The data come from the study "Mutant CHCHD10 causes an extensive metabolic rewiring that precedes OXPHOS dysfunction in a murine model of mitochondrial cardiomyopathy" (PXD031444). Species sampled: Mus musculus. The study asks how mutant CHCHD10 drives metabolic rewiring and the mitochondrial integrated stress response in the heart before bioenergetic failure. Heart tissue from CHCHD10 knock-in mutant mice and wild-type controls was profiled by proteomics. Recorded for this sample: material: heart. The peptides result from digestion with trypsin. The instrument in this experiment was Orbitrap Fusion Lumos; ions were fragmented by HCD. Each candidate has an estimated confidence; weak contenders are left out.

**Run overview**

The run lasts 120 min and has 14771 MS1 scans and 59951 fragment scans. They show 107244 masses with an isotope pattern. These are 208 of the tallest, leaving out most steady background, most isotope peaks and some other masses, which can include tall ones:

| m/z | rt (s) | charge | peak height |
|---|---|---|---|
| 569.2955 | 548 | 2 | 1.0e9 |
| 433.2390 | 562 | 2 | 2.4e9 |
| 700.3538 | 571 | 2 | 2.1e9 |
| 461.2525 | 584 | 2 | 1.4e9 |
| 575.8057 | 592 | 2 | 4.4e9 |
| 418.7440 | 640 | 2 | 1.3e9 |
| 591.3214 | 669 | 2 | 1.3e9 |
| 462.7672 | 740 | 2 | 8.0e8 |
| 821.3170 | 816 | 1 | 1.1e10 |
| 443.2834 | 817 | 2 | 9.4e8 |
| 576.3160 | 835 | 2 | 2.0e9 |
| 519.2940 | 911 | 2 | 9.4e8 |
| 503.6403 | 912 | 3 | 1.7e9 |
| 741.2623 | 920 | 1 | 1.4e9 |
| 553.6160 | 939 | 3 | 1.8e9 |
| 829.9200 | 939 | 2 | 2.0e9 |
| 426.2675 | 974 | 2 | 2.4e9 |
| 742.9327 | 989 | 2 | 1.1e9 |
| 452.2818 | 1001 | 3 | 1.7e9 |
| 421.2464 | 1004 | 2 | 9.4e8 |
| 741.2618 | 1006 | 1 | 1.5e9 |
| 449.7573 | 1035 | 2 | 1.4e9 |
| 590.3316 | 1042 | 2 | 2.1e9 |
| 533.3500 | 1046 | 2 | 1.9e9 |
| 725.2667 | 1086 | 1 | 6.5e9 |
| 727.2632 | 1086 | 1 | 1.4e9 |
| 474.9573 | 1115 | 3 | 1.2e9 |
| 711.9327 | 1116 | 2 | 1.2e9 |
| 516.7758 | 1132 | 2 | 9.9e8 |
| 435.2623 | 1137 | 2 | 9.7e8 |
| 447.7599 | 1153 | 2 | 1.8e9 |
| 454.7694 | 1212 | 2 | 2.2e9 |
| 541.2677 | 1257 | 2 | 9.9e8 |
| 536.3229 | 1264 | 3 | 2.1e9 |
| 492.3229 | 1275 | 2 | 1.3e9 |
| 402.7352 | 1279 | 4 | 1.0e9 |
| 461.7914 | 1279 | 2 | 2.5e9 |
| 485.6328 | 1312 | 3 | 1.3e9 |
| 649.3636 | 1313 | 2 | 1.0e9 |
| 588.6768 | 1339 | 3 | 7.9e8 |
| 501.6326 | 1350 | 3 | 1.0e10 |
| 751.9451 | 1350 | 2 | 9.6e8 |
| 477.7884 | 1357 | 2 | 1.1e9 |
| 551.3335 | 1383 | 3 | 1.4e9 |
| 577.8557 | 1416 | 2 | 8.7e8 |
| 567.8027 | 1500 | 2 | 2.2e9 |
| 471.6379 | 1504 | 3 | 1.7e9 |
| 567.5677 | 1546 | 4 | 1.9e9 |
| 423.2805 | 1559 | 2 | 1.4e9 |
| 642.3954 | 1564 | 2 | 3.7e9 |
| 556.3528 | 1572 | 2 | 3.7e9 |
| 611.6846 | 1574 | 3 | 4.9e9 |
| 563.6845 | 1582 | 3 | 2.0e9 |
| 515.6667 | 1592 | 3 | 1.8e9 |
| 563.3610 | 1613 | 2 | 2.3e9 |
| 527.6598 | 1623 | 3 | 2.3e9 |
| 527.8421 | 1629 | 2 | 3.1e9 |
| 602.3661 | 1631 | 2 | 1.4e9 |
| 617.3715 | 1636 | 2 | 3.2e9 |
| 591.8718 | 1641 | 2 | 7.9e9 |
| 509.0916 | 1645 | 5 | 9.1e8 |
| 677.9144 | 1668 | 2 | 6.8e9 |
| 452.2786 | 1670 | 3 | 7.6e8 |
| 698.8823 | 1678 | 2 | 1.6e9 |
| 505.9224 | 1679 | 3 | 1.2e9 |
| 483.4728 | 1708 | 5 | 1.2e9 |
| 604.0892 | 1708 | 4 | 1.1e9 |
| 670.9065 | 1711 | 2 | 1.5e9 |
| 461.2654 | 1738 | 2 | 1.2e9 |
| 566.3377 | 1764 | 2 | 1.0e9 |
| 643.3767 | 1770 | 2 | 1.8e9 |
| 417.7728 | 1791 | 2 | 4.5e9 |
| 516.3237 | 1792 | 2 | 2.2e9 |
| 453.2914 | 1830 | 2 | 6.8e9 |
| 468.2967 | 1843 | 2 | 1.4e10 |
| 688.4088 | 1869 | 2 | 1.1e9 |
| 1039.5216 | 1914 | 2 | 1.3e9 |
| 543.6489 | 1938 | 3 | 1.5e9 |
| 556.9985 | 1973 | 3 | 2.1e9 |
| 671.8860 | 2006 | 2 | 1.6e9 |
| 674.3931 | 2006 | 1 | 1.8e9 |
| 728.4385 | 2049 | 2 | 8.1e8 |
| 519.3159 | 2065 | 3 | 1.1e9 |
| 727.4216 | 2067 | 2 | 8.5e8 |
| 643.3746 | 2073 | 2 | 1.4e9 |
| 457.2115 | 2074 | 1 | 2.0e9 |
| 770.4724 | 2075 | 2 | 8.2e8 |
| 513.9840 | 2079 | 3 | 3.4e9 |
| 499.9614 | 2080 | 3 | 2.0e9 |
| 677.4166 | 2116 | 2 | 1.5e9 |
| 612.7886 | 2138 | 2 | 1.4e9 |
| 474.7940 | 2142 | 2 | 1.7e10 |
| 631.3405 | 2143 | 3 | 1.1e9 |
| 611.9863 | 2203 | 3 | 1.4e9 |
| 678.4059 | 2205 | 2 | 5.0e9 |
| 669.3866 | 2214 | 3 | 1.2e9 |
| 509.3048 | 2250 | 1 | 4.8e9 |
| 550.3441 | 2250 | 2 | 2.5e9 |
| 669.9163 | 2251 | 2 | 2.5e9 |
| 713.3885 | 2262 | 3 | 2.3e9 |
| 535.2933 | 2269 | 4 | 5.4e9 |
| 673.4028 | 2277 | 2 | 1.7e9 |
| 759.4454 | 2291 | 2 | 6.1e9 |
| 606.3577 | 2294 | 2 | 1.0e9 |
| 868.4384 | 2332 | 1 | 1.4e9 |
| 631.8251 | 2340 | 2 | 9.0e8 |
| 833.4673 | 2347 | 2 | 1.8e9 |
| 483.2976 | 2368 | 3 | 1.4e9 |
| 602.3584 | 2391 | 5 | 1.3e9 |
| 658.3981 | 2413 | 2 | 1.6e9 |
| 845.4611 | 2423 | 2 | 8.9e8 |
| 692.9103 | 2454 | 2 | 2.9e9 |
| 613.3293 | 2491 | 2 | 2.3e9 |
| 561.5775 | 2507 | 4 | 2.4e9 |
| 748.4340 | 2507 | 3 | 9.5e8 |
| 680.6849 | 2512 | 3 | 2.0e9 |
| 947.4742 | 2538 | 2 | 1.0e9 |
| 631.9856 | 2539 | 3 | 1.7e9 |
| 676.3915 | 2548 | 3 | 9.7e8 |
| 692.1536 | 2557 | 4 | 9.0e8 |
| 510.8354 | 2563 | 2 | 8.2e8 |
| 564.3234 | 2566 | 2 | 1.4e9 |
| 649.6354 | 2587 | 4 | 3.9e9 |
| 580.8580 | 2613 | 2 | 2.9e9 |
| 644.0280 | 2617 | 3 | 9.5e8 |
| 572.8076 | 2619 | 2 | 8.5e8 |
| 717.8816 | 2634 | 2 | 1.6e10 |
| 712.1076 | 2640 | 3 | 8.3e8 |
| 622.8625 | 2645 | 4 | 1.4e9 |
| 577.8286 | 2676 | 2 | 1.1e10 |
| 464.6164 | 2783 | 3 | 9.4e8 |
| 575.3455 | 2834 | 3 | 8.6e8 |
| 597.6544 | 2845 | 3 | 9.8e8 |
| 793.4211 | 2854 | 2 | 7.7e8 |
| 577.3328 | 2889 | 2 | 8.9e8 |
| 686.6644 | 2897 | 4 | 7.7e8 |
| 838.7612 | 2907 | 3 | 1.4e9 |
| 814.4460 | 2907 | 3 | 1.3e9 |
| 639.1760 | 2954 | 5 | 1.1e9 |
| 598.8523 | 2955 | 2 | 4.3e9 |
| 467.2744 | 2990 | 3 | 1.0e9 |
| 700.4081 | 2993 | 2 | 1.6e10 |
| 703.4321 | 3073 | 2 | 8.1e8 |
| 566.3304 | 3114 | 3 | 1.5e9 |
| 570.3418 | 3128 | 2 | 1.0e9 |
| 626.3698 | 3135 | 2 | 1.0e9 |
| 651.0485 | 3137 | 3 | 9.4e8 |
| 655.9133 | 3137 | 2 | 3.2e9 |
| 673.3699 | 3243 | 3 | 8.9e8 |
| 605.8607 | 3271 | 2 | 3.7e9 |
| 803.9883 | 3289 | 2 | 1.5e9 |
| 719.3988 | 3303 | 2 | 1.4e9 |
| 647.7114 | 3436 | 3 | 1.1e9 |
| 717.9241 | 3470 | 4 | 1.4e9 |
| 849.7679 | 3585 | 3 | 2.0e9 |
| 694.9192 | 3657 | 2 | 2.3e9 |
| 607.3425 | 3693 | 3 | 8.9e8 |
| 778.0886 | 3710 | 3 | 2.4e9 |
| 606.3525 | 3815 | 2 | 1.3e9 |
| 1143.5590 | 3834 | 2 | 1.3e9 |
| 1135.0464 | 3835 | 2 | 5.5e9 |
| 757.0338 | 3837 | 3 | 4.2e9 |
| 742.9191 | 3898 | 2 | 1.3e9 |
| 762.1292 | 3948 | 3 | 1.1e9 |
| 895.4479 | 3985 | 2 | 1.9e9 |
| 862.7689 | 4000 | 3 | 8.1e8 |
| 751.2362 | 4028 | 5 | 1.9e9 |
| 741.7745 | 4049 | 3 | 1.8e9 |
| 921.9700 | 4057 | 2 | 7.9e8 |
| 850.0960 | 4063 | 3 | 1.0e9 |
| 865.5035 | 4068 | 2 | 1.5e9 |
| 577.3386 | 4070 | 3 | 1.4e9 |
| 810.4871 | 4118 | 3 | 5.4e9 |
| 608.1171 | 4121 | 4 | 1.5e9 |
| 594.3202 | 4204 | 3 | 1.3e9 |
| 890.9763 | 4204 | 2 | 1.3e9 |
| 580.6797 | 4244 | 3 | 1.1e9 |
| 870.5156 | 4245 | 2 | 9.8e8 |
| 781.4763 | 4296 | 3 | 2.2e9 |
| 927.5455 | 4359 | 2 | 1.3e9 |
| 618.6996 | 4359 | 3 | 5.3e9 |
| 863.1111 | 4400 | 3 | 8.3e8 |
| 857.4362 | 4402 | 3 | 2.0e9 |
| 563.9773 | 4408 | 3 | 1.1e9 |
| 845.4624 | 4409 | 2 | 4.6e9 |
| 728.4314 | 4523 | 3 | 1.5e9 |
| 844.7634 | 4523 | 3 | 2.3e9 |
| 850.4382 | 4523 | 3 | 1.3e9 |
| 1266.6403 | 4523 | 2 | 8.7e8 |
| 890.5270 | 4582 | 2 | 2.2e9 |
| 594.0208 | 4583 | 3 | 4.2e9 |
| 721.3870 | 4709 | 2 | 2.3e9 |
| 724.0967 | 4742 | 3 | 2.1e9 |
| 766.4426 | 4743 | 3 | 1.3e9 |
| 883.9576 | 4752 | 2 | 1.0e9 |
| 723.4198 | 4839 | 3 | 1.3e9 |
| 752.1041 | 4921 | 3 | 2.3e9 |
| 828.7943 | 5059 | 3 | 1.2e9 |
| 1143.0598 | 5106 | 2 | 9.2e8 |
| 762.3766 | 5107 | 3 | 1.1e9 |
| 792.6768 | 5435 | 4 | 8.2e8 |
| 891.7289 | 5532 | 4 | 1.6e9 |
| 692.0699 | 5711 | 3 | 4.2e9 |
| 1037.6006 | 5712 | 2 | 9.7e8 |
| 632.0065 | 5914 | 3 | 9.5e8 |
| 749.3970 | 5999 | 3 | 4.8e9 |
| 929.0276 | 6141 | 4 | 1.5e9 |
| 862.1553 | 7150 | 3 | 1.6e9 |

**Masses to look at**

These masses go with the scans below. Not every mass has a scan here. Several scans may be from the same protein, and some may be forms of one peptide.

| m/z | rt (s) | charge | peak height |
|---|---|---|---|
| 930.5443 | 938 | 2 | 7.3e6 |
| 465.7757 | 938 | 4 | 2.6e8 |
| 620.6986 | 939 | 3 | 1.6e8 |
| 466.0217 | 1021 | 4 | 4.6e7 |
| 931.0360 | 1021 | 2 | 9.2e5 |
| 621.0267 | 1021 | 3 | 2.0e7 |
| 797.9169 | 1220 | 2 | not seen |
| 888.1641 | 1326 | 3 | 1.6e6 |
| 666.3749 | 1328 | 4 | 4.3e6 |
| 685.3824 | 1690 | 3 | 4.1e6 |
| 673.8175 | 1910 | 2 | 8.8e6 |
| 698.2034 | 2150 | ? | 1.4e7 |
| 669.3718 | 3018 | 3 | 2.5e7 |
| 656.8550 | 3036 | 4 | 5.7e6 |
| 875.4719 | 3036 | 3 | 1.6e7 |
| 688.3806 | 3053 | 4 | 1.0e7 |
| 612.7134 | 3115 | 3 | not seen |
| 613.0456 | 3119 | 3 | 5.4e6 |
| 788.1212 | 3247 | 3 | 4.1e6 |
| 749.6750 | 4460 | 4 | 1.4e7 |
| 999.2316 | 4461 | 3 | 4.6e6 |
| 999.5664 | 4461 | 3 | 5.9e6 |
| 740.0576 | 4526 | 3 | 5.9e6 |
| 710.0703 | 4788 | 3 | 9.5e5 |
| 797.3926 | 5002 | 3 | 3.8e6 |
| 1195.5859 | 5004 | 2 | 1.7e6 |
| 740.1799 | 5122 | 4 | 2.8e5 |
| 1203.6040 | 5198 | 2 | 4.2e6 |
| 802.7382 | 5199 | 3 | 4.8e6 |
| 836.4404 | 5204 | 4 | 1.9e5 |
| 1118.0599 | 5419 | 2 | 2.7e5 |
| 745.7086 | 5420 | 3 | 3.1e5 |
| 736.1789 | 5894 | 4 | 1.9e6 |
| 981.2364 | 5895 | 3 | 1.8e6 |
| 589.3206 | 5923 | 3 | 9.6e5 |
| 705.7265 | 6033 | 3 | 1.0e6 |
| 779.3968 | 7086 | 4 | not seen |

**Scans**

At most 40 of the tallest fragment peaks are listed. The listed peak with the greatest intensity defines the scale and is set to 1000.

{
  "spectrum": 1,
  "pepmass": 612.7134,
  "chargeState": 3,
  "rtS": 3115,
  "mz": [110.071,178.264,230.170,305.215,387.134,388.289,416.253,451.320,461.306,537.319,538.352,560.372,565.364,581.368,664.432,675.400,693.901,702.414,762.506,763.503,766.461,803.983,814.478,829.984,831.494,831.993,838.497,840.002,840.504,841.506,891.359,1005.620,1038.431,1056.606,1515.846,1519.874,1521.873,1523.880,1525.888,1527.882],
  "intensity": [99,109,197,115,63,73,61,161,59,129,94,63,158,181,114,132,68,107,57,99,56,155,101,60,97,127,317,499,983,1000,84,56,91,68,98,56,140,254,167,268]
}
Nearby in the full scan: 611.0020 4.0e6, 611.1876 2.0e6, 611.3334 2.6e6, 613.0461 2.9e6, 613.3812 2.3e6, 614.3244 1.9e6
Annotated peaks: tag ion at 305.22, b5^2 at 416.25, y1 at 451.32, b2 at 461.31, b7^2 at 537.32, b3 at 560.37, y2 at 565.36, y7^2 at 581.37, y3 at 664.43, b4 at 675.40, y4 at 763.50, b5-NH3 at 814.48, b5 at 831.49, y6 at 1005.62, b7-NH3 at 1056.61
Best match: [TMTpro]-GVVDRLEVVNK[TMTpro] [firm]

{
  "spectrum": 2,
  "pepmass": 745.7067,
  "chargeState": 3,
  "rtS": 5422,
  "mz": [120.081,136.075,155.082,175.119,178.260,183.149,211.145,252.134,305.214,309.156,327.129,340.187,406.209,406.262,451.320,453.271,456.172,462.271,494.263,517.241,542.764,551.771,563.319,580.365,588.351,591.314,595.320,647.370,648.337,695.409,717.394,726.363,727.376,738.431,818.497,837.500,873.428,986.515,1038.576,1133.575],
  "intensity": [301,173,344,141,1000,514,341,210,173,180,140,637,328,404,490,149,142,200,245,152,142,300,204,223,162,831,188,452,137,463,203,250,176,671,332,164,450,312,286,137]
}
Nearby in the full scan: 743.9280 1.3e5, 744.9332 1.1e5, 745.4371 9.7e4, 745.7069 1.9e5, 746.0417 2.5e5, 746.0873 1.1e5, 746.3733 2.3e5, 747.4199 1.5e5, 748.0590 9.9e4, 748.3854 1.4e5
Annotated peaks: imm. F at 120.08, imm. Y at 136.08, y1 at 175.12, tag ion at 305.21, int(PDN) at 327.13, b1 at 406.26, int(PDNE) at 456.17, y5 at 595.32, b4 at 647.37, y6 at 726.36, y7 at 873.43, y8 at 986.52, y9 at 1133.58
Best match: [TMTpro]-TPGSPDNEFLFMYSVAR [firm]

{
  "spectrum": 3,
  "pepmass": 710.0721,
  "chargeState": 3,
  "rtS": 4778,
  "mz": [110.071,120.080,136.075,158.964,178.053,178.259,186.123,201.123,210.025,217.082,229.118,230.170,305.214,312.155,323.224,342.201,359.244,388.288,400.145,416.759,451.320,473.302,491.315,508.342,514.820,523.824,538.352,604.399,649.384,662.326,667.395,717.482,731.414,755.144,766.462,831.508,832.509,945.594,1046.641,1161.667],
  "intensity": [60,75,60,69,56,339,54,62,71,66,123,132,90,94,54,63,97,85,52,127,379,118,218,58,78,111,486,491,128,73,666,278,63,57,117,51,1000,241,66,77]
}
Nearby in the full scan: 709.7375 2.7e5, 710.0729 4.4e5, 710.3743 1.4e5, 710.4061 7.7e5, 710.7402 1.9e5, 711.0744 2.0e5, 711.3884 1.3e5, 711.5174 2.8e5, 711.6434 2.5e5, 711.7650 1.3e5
Annotated peaks: int(LD-CO) at 201.12, int(TD) at 217.08, int(LD) at 229.12, tag ion at 305.21, int(LLD) at 342.20, y1 at 451.32, b2-H2O at 473.30, b2 at 491.32, y2 at 538.35, b3 at 604.40, y3-H2O at 649.38, y3 at 667.40, b4 at 717.48, y4 at 766.46, b5 at 832.51, b6 at 945.59, b7 at 1046.64, b8 at 1161.67
Best match: [TMTpro]-SVLLDLTDSNVESK[TMTpro] [firm]

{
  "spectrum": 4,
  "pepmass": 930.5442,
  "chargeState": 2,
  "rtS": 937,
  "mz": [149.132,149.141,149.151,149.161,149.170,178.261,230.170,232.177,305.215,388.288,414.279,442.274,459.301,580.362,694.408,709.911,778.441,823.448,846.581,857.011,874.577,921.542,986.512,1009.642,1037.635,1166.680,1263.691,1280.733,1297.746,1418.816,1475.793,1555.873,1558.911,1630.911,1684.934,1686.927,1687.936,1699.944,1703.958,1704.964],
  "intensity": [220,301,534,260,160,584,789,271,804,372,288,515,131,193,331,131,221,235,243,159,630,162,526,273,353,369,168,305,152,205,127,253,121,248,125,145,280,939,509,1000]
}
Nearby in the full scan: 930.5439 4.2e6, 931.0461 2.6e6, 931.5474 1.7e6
Annotated peaks: tag ion at 305.22, a1 at 414.28, b1 at 442.27, y2 at 580.36, y3 at 694.41, y6^2 at 709.91, y4 at 823.45, a2 at 846.58, b6^2 at 857.01, b2 at 874.58, prec-H2O^2 at 921.54, y5 at 986.51, a3 at 1009.64, b3 at 1037.64, b4 at 1166.68, b5-NH3 at 1263.69, b5 at 1280.73, y6 at 1418.82
Best match: [TMTpro]-HK[TMTpro]YENK[TMTpro]E [firm]

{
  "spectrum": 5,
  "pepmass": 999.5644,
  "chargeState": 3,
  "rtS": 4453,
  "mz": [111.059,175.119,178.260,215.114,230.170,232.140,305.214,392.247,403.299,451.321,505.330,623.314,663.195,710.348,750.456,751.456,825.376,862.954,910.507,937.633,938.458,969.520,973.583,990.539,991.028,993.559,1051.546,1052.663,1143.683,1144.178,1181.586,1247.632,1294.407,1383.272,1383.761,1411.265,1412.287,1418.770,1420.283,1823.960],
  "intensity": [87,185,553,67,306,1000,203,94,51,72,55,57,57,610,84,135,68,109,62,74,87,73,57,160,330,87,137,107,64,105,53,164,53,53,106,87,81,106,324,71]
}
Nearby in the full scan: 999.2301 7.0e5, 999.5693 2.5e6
Annotated peaks: y1 at 175.12, y2-NH3 at 215.11, y2 at 232.14, tag ion at 305.21, b1 at 392.25, b2 at 505.33, y5 at 623.31, y6 at 710.35, y7 at 825.38, y12-NH3^2 at 862.95, b3 at 937.63, y8 at 938.46, prec-NH3^3 at 993.56, y9 at 1051.55, b4 at 1052.66, b12^2 at 1143.68, b12^2 isotope at 1144.18
Best match: [TMTpro]-SLK[TMTpro]DTTEK[TMTpro]ELLDSYIDGR picked at isotope +1 [firm]

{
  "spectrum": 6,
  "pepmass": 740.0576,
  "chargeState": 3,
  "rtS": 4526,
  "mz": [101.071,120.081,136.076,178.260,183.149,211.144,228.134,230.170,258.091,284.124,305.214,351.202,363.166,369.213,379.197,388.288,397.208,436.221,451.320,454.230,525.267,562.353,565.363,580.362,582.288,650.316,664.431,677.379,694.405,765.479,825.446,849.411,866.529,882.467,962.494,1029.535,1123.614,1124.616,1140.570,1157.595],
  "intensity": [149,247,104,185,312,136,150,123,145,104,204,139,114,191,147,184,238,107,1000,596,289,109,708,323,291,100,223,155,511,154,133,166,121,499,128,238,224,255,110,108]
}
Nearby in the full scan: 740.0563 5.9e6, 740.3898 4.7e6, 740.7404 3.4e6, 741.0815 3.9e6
Annotated peaks: imm. Q at 101.07, imm. F at 120.08, imm. Y at 136.08, int(VQ) at 228.13, tag ion at 305.21, int(YAQ) at 363.17, y1 at 451.32, y2-H2O at 562.35, y2 at 580.36, b6 at 650.32, y3-NH3 at 677.38, y3 at 694.41, y4 at 825.45, b8 at 849.41, y5 at 882.47, b9 at 962.49, y6 at 1029.54, y7-NH3 at 1140.57, y7 at 1157.60
Best match: VTQSAYAQIVQFGMNEK[TMTpro] [firm]

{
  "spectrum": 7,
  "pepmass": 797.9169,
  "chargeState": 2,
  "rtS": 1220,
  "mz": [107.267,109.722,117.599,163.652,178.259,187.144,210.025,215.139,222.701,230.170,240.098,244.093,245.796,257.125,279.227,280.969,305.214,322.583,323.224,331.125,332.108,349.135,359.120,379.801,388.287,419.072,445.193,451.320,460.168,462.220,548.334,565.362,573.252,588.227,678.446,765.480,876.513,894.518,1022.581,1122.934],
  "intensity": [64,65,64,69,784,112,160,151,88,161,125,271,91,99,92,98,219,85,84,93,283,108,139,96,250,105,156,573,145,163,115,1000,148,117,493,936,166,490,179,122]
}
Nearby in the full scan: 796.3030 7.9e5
Annotated peaks: a2 at 187.14, b2 at 215.14, int(DQ) at 244.09, int(QQ) at 257.13, tag ion at 305.21, int(TDD) at 332.11, int(DDQ) at 359.12, b4 at 445.19, y1 at 451.32, int(TDDQ) at 460.17, y2-NH3 at 548.33, y2 at 565.36, b5 at 573.25, y3 at 678.45, y4 at 765.48, y5-H2O at 876.51, y5 at 894.52, y6 at 1022.58
Best match: ITDDQQESLNK[TMTpro] [firm]

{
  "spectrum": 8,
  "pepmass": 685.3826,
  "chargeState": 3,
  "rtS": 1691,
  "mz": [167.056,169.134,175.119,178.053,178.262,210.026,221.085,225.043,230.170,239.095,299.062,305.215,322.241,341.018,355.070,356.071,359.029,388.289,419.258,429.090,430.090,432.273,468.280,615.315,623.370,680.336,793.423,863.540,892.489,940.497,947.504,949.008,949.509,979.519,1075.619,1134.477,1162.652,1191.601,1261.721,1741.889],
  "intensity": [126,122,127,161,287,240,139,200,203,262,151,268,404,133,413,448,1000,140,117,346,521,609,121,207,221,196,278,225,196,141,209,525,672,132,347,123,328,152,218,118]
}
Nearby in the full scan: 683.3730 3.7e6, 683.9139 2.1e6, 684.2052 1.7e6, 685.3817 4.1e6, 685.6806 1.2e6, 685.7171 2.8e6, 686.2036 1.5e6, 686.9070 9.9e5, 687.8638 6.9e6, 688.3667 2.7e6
Annotated peaks: y1 at 175.12, tag ion at 305.22, b1 at 419.26, y6^2 at 432.27, b3 at 680.34, b4 at 793.42, y6 at 863.54, b5 at 892.49, b6 at 979.52, y8 at 1075.62, y9 at 1162.65, b8 at 1191.60, y10 at 1261.72
Best match: [TMTpro]-NC[Carbamidomethyl]TIVSPDAGGAK[TMTpro]R [firm]

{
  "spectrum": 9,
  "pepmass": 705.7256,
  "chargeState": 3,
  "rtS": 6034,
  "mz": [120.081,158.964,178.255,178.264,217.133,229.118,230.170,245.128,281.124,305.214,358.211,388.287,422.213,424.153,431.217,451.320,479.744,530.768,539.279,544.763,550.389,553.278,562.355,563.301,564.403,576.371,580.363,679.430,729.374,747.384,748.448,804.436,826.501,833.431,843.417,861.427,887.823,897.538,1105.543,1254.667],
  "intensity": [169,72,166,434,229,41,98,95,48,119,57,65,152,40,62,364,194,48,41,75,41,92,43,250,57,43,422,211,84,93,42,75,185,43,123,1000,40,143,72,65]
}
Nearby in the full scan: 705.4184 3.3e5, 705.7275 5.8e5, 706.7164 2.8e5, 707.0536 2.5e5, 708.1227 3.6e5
Annotated peaks: imm. F at 120.08, int(PF-CO) at 217.13, int(VE) at 229.12, int(PF) at 245.13, tag ion at 305.21, int(PFL) at 358.21, y1 at 451.32, y2-H2O at 562.36, b2 at 563.30, y2 at 580.36, y3 at 679.43, b4-H2O at 729.37, b4 at 747.38, y4 at 826.50, a5 at 833.43, b5-H2O at 843.42, b5 at 861.43, y5 at 897.54, b7 at 1105.54
Best match: [TMTpro]-EEPSNPFLAFVEK[TMTpro] [firm]

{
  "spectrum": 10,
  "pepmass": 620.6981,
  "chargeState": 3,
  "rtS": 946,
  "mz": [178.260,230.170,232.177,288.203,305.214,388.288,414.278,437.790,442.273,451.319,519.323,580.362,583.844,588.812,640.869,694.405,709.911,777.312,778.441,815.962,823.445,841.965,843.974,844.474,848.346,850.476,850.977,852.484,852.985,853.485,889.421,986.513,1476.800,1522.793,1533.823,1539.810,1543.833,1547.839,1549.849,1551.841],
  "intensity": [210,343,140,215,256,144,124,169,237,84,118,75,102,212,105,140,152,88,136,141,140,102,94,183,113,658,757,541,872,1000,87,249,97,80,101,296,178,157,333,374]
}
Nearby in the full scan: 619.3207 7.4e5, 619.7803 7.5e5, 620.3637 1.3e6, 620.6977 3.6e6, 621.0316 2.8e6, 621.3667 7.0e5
Same neutral mass as scan 4, in a different charge state and at about the same time. Shared peaks include that scan's b1, y2, y3, y4, y5 and y6^2.
Annotated peaks: tag ion at 305.21, a1 at 414.28, b2^2 at 437.79, b1 at 442.27, b3^2 at 519.32, y2 at 580.36, b4^2 at 583.84, b5^2 at 640.87, y3 at 694.41, y6^2 at 709.91, y4 at 823.45, y5 at 986.51
Best match: [TMTpro]-HK[TMTpro]YENK[TMTpro]E [firm]

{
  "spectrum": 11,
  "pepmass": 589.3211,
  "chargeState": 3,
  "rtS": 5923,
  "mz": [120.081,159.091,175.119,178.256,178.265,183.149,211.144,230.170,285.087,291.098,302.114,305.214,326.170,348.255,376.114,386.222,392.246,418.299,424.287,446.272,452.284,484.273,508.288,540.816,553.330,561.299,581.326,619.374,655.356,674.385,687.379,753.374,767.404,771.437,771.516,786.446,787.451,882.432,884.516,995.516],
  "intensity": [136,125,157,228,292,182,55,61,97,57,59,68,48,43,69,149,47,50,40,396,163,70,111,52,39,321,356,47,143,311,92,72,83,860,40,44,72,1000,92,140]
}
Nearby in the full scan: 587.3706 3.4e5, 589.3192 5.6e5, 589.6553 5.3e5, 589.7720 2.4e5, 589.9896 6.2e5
Annotated peaks: imm. F at 120.08, imm. W at 159.09, y1 at 175.12, int(LP-CO) at 183.15, int(LP) at 211.14, int(WD) at 302.11, tag ion at 305.21, int(DLP) at 326.17, y7^2 at 386.22, a1 at 424.29, y4 at 446.27, b1 at 452.28, a2 at 553.33, y5 at 561.30, b2 at 581.33, y6 at 674.39, b3 at 767.40, y7 at 771.44, b4 at 882.43, y8 at 884.52, b5 at 995.52
Best match: [TMTpro]-FEWDLPLDGTLR [firm]

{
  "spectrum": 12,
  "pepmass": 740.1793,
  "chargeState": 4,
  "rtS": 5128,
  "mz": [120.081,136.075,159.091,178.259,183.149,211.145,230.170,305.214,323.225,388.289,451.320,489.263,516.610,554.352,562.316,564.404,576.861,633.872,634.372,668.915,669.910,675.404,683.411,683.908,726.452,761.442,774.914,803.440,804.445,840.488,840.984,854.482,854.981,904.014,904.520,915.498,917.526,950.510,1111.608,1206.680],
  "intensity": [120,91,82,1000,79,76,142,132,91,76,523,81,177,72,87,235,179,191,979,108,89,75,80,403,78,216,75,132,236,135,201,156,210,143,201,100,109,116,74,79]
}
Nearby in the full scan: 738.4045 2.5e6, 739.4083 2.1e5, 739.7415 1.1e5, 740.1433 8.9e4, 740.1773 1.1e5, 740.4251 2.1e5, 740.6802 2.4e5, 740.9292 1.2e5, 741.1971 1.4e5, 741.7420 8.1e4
Annotated peaks: imm. W at 159.09, tag ion at 305.21, y1 at 451.32, b4^2 at 554.35, b2 at 562.32, y2 at 564.40, b3 at 675.40, b8^2 at 761.44, b9^2 at 854.48, b9^2 isotope at 854.98, b10^2 at 904.01, b10^2 isotope at 904.52
Best match: [TMTpro]-EQIK[TMTpro]LDEGWVPLETM[Oxidation]IK[TMTpro] [firm]

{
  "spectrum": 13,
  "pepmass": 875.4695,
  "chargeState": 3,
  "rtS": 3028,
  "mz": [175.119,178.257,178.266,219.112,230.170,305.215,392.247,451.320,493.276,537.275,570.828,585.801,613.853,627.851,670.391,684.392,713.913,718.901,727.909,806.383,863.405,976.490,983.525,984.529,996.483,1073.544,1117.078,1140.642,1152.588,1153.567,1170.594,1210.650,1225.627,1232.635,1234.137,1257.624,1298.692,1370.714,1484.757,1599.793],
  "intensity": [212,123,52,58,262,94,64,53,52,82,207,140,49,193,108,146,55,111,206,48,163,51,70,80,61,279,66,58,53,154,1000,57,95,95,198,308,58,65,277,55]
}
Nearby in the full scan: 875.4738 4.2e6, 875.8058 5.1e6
Annotated peaks: y1 at 175.12, tag ion at 305.22, b1 at 392.25, int(PPLGQ) at 493.28, y9^2 at 537.28, b6^2 at 570.83, y10^2 at 585.80, b7^2 at 627.85, b8^2 at 684.39, b9-H2O^2 at 718.90, b9^2 at 727.91, y6 at 806.38, y7 at 863.41, y8 at 976.49, y9 at 1073.54, y18^2 at 1117.08, b6 at 1140.64, y10-H2O at 1152.59, y10-NH3 at 1153.57, y10 at 1170.59, y11 at 1257.62, y12 at 1370.71, y13 at 1484.76, y14 at 1599.79
Best match: [TMTpro]-SGGSK[TMTpro]DNLSPPLGQC[Carbamidomethyl]LTER [firm]

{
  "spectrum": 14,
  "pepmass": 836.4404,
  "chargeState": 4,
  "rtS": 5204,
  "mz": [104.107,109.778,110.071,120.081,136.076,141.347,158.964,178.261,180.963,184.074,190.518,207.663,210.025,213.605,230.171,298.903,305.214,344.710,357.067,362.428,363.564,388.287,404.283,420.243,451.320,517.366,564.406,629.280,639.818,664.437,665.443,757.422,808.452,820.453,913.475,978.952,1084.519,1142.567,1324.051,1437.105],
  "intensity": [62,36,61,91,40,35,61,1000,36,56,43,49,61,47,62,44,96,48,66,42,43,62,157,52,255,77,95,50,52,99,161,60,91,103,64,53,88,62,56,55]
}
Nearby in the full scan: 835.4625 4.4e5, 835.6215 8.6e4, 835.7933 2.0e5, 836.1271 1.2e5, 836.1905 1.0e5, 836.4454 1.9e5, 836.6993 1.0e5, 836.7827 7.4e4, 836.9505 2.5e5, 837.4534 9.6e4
Annotated peaks: none
Best match: none found

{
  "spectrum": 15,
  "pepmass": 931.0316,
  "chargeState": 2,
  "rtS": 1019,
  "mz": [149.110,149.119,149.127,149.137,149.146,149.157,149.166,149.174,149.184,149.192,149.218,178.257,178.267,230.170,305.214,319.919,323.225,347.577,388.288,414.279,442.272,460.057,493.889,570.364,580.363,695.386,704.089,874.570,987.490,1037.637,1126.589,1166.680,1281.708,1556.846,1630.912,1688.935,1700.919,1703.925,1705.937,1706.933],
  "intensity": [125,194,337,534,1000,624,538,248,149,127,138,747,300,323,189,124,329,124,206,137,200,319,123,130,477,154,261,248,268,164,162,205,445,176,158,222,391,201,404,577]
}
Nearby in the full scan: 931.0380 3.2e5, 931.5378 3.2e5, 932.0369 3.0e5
Relative to scan 4, this peptide measures about 0.97 Da heavier. Recurring here: that scan's b1, b2, b3, b4 and y2. Shifted by that mass: that scan's b5 to 1281.71, y3 to 695.39, y5 to 987.49.
Annotated peaks: tag ion at 305.21, a1 at 414.28, b1 at 442.27, y2 at 580.36, y3 at 695.39, b2 at 874.57, y5 at 987.49, b3 at 1037.64, b4 at 1166.68, b5 at 1281.71
Best match: [TMTpro]-HK[TMTpro]YEN[Deamidated]K[TMTpro]E [good]

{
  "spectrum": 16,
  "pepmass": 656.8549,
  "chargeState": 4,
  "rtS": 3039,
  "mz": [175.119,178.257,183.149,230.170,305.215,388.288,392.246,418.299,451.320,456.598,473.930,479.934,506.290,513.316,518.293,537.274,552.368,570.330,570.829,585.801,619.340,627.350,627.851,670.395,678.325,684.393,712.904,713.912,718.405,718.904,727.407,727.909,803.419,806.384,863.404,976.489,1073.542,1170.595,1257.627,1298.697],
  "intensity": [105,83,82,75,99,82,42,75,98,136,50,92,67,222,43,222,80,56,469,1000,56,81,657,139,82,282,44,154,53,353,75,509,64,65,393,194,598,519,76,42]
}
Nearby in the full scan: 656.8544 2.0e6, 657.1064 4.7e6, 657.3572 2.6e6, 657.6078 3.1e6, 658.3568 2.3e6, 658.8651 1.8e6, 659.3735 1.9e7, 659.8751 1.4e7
The same neutral mass as scan 13, in a different charge state and at about the same time. Shared peaks include scan 13's y6, y7, y8, y9, y9^2, y10, y10^2 and y11.
Annotated peaks: y1 at 175.12, tag ion at 305.22, b1 at 392.25, b3 at 506.29, b5^2 at 513.32, y4 at 518.29, y9^2 at 537.27, b6^2 at 570.83, y10^2 at 585.80, b7-NH3^2 at 619.34, b7^2 at 627.85, y5 at 678.33, b8^2 at 684.39, b9-H2O^2 at 718.90, b9^2 at 727.91, y6 at 806.38, y7 at 863.40, y8 at 976.49, y9 at 1073.54, y10 at 1170.60, y11 at 1257.63
Best match: [TMTpro]-SGGSK[TMTpro]DNLSPPLGQC[Carbamidomethyl]LTER [firm]

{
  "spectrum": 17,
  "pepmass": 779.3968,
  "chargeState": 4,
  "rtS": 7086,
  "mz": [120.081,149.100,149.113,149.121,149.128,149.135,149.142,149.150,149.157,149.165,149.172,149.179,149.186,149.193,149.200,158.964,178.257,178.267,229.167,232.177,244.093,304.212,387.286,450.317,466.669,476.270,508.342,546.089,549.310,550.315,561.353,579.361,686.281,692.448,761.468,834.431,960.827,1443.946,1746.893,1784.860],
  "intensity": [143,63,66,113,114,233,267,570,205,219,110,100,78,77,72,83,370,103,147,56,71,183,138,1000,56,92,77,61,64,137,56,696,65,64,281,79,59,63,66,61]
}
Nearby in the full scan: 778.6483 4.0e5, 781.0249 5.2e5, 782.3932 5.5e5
Annotated peaks: none
Best match: no reliable match

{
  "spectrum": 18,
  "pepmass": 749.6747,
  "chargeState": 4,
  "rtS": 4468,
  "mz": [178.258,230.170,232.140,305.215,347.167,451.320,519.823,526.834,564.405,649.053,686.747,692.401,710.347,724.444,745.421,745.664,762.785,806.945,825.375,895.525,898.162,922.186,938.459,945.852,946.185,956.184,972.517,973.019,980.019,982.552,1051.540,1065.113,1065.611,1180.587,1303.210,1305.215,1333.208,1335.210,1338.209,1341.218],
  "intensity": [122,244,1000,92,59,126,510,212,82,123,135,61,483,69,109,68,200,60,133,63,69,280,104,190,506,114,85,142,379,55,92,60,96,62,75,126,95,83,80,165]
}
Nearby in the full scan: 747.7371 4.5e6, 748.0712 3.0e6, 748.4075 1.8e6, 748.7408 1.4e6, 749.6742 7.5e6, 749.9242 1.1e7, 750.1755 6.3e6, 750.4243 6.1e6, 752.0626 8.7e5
Annotated peaks: y2 at 232.14, tag ion at 305.22, y3 at 347.17, b4^2 at 526.83, b9^3 at 649.05, b10^3 at 686.75, b7^2 at 692.40, y6 at 710.35, b11^3 at 724.44, prec-NH3^4 at 745.42, b12^3 at 762.79, y11^2 at 806.95, y7 at 825.38, b16^3 at 922.19, y8 at 938.46, y14^2 at 972.52, y14^2 isotope at 973.02, y9 at 1051.54, y10 at 1180.59
Best match: [TMTpro]-SLK[TMTpro]DTTEK[TMTpro]ELLDSYIDGR [firm]

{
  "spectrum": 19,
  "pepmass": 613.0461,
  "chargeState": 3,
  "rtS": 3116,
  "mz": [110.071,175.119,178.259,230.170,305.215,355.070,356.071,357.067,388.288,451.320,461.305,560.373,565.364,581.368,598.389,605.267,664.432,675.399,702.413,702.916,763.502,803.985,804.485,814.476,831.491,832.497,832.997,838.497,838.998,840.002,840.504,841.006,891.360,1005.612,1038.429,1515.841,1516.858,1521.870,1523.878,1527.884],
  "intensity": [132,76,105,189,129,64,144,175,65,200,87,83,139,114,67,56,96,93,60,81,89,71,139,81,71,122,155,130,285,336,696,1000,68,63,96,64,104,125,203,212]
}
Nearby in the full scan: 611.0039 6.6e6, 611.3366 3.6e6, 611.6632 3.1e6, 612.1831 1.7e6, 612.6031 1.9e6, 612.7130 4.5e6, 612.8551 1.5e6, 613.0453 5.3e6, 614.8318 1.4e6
Annotated peaks: tag ion at 305.22, y1 at 451.32, b2 at 461.31, b3 at 560.37, y2 at 565.36, y7^2 at 581.37, y3 at 664.43, b4 at 675.40, y4 at 763.50, b5-NH3 at 814.48
Best match: [TMTpro]-GVVDRLEVVNK[TMTpro] picked at isotope +1 [firm]

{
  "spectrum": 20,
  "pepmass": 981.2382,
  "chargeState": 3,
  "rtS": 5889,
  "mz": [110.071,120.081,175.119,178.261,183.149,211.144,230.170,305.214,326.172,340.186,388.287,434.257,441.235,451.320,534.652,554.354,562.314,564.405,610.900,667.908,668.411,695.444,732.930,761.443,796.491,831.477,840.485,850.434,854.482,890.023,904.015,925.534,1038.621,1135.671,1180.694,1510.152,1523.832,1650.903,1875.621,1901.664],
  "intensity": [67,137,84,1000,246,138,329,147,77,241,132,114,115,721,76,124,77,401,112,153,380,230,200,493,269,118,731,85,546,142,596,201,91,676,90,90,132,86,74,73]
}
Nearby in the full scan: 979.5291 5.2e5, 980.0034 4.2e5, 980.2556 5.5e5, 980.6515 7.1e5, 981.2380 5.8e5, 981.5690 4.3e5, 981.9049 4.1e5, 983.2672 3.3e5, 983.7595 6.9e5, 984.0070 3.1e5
Compared with scan 12, the neutral mass is about 16.00 Da lighter. Recurring here: scan 12's b2, b4^2, b8^2, b9^2, b10^2, y1 and y2.
Annotated peaks: int(PL-CO) at 183.15, int(PL) at 211.14, tag ion at 305.21, int(PLE) at 340.19, b1 at 434.26, int(PLET) at 441.24, y1 at 451.32, b4^2 at 554.35, b2 at 562.31, y2 at 564.41, b5^2 at 610.90, b6^2 at 668.41, y3 at 695.44, b7^2 at 732.93, b8^2 at 761.44, y4 at 796.49, b9^2 at 854.48, b10^2 at 904.02, y5 at 925.53, y6 at 1038.62, y7 at 1135.67
Best match: [TMTpro]-EQIK[TMTpro]LDEGWVPLETMIK[TMTpro] [firm]

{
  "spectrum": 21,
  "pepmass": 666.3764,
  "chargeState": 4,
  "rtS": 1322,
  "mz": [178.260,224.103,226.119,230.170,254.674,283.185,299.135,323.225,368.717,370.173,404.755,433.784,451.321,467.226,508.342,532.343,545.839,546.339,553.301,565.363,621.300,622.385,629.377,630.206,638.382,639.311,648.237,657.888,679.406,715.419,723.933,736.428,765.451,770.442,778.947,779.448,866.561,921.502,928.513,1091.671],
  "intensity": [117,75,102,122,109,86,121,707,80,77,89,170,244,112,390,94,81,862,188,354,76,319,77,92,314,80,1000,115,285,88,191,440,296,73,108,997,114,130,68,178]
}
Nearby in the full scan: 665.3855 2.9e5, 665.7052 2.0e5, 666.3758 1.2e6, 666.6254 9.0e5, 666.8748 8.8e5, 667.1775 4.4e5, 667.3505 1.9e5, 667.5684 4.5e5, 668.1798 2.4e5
Annotated peaks: int(PQ) at 226.12, y2^2 at 254.67, y3^2 at 283.19, int(PSGG) at 299.14, y6^2 at 368.72, int(QPSG) at 370.17, b2^2 at 433.78, y1 at 451.32, int(PQPSG) at 467.23, y2 at 508.34, b4^2 at 546.34, y11^2 at 553.30, y3 at 565.36, y4 at 622.39, b6-H2O^2 at 629.38, b6^2 at 638.38, b7-H2O^2 at 657.89, y5 at 679.41, b8^2 at 715.42, y6 at 736.43, b9-H2O^2 at 770.44, b9^2 at 779.45, b2 at 866.56, y9 at 921.50, b13^2 at 928.51, b4 at 1091.67
Best match: [TMTpro]-K[TMTpro]EPQPSGPQPSGGAGGGGGK[TMTpro] [firm]

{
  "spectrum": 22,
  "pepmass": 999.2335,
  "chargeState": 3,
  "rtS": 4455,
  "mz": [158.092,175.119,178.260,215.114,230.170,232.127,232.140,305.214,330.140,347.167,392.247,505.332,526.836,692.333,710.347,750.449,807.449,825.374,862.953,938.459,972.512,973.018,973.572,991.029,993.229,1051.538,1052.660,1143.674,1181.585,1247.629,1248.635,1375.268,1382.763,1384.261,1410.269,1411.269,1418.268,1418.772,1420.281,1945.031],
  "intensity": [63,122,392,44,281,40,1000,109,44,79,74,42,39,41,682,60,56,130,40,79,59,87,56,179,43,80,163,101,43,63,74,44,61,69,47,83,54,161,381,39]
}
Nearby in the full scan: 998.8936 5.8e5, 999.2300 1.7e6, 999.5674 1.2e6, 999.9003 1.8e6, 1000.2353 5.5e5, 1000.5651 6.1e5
The same neutral mass as scan 18, in a different charge state and at about the same time. Recurring here: that scan's b4^2, y2, y3, y6, y7, y8, y9 and y14^2.
Annotated peaks: y1-NH3 at 158.09, y1 at 175.12, y2-NH3 at 215.11, y2 at 232.14, tag ion at 305.21, y3-NH3 at 330.14, y3 at 347.17, b1 at 392.25, b2 at 505.33, b4^2 at 526.84, y6-H2O at 692.33, y6 at 710.35, y7 at 825.37, y12-NH3^2 at 862.95, y8 at 938.46, y14^2 at 972.51, y14^2 isotope at 973.02, prec-H2O^3 at 993.23, y9 at 1051.54, b4 at 1052.66, b12^2 at 1143.67, b16^2 at 1382.76
Best match: [TMTpro]-SLK[TMTpro]DTTEK[TMTpro]ELLDSYIDGR [firm]

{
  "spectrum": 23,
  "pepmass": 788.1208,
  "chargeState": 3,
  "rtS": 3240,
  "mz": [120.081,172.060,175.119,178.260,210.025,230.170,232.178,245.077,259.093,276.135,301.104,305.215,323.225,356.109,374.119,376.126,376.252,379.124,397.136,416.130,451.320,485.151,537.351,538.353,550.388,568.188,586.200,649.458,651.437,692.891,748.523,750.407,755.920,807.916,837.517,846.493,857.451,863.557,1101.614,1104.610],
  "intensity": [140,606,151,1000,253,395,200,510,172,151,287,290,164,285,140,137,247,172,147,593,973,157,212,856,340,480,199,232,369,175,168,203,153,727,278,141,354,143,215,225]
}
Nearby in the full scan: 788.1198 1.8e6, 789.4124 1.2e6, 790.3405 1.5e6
Annotated peaks: imm. F at 120.08, int(AFG) at 276.14, tag ion at 305.22, b1 at 376.25, y1 at 451.32, y2 at 550.39, y3 at 649.46, b8^2 at 692.89, y4 at 748.52, b9^2 at 750.41, b10^2 at 807.92, b11^2 at 857.45, y5 at 863.56
Best match: [TMTpro]-AAFGK[TMTpro]ADDDDVVVK[TMTpro] [firm]

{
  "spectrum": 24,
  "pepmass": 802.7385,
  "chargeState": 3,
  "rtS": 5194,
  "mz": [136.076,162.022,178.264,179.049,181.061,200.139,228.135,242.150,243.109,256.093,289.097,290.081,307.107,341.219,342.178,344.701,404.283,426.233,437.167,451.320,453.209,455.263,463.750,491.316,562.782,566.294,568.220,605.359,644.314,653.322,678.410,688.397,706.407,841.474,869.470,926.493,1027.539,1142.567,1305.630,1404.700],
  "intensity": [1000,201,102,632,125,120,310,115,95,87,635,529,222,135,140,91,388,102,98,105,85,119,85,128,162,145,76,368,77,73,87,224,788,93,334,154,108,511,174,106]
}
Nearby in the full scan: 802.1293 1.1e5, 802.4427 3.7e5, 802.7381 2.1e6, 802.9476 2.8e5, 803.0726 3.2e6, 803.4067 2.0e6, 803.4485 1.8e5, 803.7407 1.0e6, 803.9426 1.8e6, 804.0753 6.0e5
Annotated peaks: imm. Y at 136.08, y1 at 179.05, int(VQ-CO) at 200.14, int(VQ) at 228.14, int(LQ) at 242.15, int(QN) at 243.11, y2-H2O at 289.10, y2-NH3 at 290.08, y2 at 307.11, int(LNL) at 341.22, int(VQN) at 342.18, b1 at 404.28, int(YGTD) at 437.17, int(VQNL) at 455.26, b2 at 491.32, b3 at 605.36, a4 at 678.41, b4-H2O at 688.40, b4 at 706.41, a5 at 841.47, b5 at 869.47, b6 at 926.49, b7 at 1027.54, b8 at 1142.57, b9 at 1305.63, b10 at 1404.70
Best match: [TMTpro]-VSNTYGTDYVQNLNLLQC[Carbamidomethyl] [firm]

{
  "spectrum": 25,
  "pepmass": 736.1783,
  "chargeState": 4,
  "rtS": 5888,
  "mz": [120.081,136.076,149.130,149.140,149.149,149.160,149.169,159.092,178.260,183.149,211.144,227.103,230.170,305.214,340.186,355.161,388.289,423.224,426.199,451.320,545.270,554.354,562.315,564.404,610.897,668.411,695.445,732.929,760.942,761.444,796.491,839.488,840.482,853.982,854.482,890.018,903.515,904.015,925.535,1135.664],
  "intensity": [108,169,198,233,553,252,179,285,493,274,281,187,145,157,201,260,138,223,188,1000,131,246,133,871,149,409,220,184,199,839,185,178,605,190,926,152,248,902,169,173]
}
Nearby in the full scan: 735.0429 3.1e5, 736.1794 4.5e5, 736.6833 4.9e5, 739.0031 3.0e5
Same neutral mass as scan 20, in a different charge state and at about the same time. Recurring here: that scan's b9^2, b10^2, y1, y2, y3, y4, y5 and y7.
Annotated peaks: imm. W at 159.09, int(PL-CO) at 183.15, int(PL) at 211.14, tag ion at 305.21, int(PLE) at 340.19, y1 at 451.32, b4^2 at 554.35, b2 at 562.32, y2 at 564.40, b5^2 at 610.90, b6^2 at 668.41, y3 at 695.45, b7^2 at 732.93, b8^2 at 761.44, y4 at 796.49, b9^2 at 854.48, b10^2 at 904.02, y5 at 925.54, y7 at 1135.66
Best match: [TMTpro]-EQIK[TMTpro]LDEGWVPLETMIK[TMTpro] [firm]

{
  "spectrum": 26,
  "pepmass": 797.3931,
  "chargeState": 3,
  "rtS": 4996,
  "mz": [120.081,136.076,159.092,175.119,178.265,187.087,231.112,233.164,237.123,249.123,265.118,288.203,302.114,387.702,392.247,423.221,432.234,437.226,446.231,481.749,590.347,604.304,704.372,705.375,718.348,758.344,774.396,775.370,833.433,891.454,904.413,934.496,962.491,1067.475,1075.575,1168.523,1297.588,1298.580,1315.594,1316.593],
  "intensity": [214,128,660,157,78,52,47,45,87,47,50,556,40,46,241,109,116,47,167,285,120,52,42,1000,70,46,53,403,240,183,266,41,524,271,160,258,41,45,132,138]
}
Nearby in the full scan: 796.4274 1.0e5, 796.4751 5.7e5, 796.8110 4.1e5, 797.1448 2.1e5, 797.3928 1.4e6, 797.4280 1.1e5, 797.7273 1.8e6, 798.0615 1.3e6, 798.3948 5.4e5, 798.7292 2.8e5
Annotated peaks: imm. F at 120.08, imm. Y at 136.08, imm. W at 159.09, y1 at 175.12, int(FT-H2O) at 231.11, int(TY-CO) at 237.12, int(FT) at 249.12, int(TY) at 265.12, y2 at 288.20, int(DW) at 302.11, b1 at 392.25, b3 at 590.35, y5 at 604.30, b4 at 705.38, y6 at 718.35, y7-NH3 at 758.34, y7 at 775.37, b5 at 891.45, y8 at 904.41, a6 at 934.50, b6 at 962.49, y9 at 1067.48, b7 at 1075.58, y10 at 1168.52, y11-H2O at 1297.59, y11-H2O isotope at 1298.58, y11 at 1315.59, y11 isotope at 1316.59
Best match: [TMTpro]-SPTDWALFTYEGNSNDIR [firm]

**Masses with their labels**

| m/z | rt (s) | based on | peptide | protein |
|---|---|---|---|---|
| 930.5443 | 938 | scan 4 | [TMTpro]-HK[TMTpro]YENK[TMTpro]E | Uqcr10 |
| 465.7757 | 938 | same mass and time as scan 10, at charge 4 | [TMTpro]-HK[TMTpro]YENK[TMTpro]E | Uqcr10 |
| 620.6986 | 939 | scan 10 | [TMTpro]-HK[TMTpro]YENK[TMTpro]E | Uqcr10 |
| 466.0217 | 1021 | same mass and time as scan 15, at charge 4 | [TMTpro]-HK[TMTpro]YEN[Deamidated]K[TMTpro]E | Uqcr10 |
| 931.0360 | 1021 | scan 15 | [TMTpro]-HK[TMTpro]YEN[Deamidated]K[TMTpro]E | Uqcr10 |
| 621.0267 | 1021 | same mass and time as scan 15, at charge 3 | [TMTpro]-HK[TMTpro]YEN[Deamidated]K[TMTpro]E | Uqcr10 |
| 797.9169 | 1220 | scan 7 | ITDDQQESLNK[TMTpro] | Ssb |
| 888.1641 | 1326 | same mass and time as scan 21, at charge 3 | [TMTpro]-K[TMTpro]EPQPSGPQPSGGAGGGGGK[TMTpro] | Afg3l2 |
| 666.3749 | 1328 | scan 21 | [TMTpro]-K[TMTpro]EPQPSGPQPSGGAGGGGGK[TMTpro] | Afg3l2 |
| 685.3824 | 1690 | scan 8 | [TMTpro]-NC[Carbamidomethyl]TIVSPDAGGAK[TMTpro]R | Prps1 |
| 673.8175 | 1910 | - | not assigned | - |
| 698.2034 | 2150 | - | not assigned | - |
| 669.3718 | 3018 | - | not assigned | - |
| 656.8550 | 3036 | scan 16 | [TMTpro]-SGGSK[TMTpro]DNLSPPLGQC[Carbamidomethyl]LTER | F2 |
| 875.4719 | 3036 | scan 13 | [TMTpro]-SGGSK[TMTpro]DNLSPPLGQC[Carbamidomethyl]LTER | F2 |
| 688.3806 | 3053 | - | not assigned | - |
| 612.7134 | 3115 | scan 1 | [TMTpro]-GVVDRLEVVNK[TMTpro] | Afg3l2 |
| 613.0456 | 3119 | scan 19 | [TMTpro]-GVVDRLEVVNK[TMTpro] picked at isotope +1 | Afg3l2 |
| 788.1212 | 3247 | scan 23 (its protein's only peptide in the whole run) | [TMTpro]-AAFGK[TMTpro]ADDDDVVVK[TMTpro] | Tln2 (rests on one peptide) |
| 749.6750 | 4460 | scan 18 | [TMTpro]-SLK[TMTpro]DTTEK[TMTpro]ELLDSYIDGR | F2 |
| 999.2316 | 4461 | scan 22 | [TMTpro]-SLK[TMTpro]DTTEK[TMTpro]ELLDSYIDGR | F2 |
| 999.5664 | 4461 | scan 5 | [TMTpro]-SLK[TMTpro]DTTEK[TMTpro]ELLDSYIDGR picked at isotope +1 | F2 |
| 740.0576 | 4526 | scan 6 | VTQSAYAQIVQFGMNEK[TMTpro] | Afg3l2 |
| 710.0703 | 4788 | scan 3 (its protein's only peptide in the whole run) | [TMTpro]-SVLLDLTDSNVESK[TMTpro] | Cd109 (rests on one peptide) |
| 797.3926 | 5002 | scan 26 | [TMTpro]-SPTDWALFTYEGNSNDIR | Dbnl |
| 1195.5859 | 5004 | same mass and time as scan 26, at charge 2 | [TMTpro]-SPTDWALFTYEGNSNDIR | Dbnl |
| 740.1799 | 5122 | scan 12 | [TMTpro]-EQIK[TMTpro]LDEGWVPLETM[Oxidation]IK[TMTpro] | Ssb |
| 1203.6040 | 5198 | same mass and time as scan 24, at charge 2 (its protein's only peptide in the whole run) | [TMTpro]-VSNTYGTDYVQNLNLLQC[Carbamidomethyl] | Mtnd4l (rests on one peptide) |
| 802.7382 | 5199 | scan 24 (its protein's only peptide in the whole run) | [TMTpro]-VSNTYGTDYVQNLNLLQC[Carbamidomethyl] | Mtnd4l (rests on one peptide) |
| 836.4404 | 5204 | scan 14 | not assigned | - |
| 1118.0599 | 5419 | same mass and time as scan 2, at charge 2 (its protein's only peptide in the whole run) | [TMTpro]-TPGSPDNEFLFMYSVAR | Ubr3 (rests on one peptide) |
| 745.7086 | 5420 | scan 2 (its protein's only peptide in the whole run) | [TMTpro]-TPGSPDNEFLFMYSVAR | Ubr3 (rests on one peptide) |
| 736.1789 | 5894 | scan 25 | [TMTpro]-EQIK[TMTpro]LDEGWVPLETMIK[TMTpro] | Ssb |
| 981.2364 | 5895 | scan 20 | [TMTpro]-EQIK[TMTpro]LDEGWVPLETMIK[TMTpro] | Ssb |
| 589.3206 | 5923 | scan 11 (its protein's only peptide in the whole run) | [TMTpro]-FEWDLPLDGTLR | Esyt1 (rests on one peptide) |
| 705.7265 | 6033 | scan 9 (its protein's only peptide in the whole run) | [TMTpro]-EEPSNPFLAFVEK[TMTpro] | Kdm3b (rests on one peptide) |
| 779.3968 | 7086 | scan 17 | not assigned | - |

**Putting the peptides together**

- Scans 1, 6, 19 and 21: 3 peptides of Mitochondrial inner membrane m-AAA protease component AFG3L2 (Afg3l2, Q8JZQ2). These scans cover residues 97-116, 182-192 and 652-668 of its 802 residues.
- Scans 5, 13, 16, 18 and 22: 2 peptides of Prothrombin (F2, P19221). These scans cover residues 201-219 and 343-360 of its 618 residues.
- Scans 7, 12, 20 and 25: 2 peptides of Lupus La protein homolog (Ssb, P32067). These scans cover residues 38-54 and 317-327 of its 415 residues.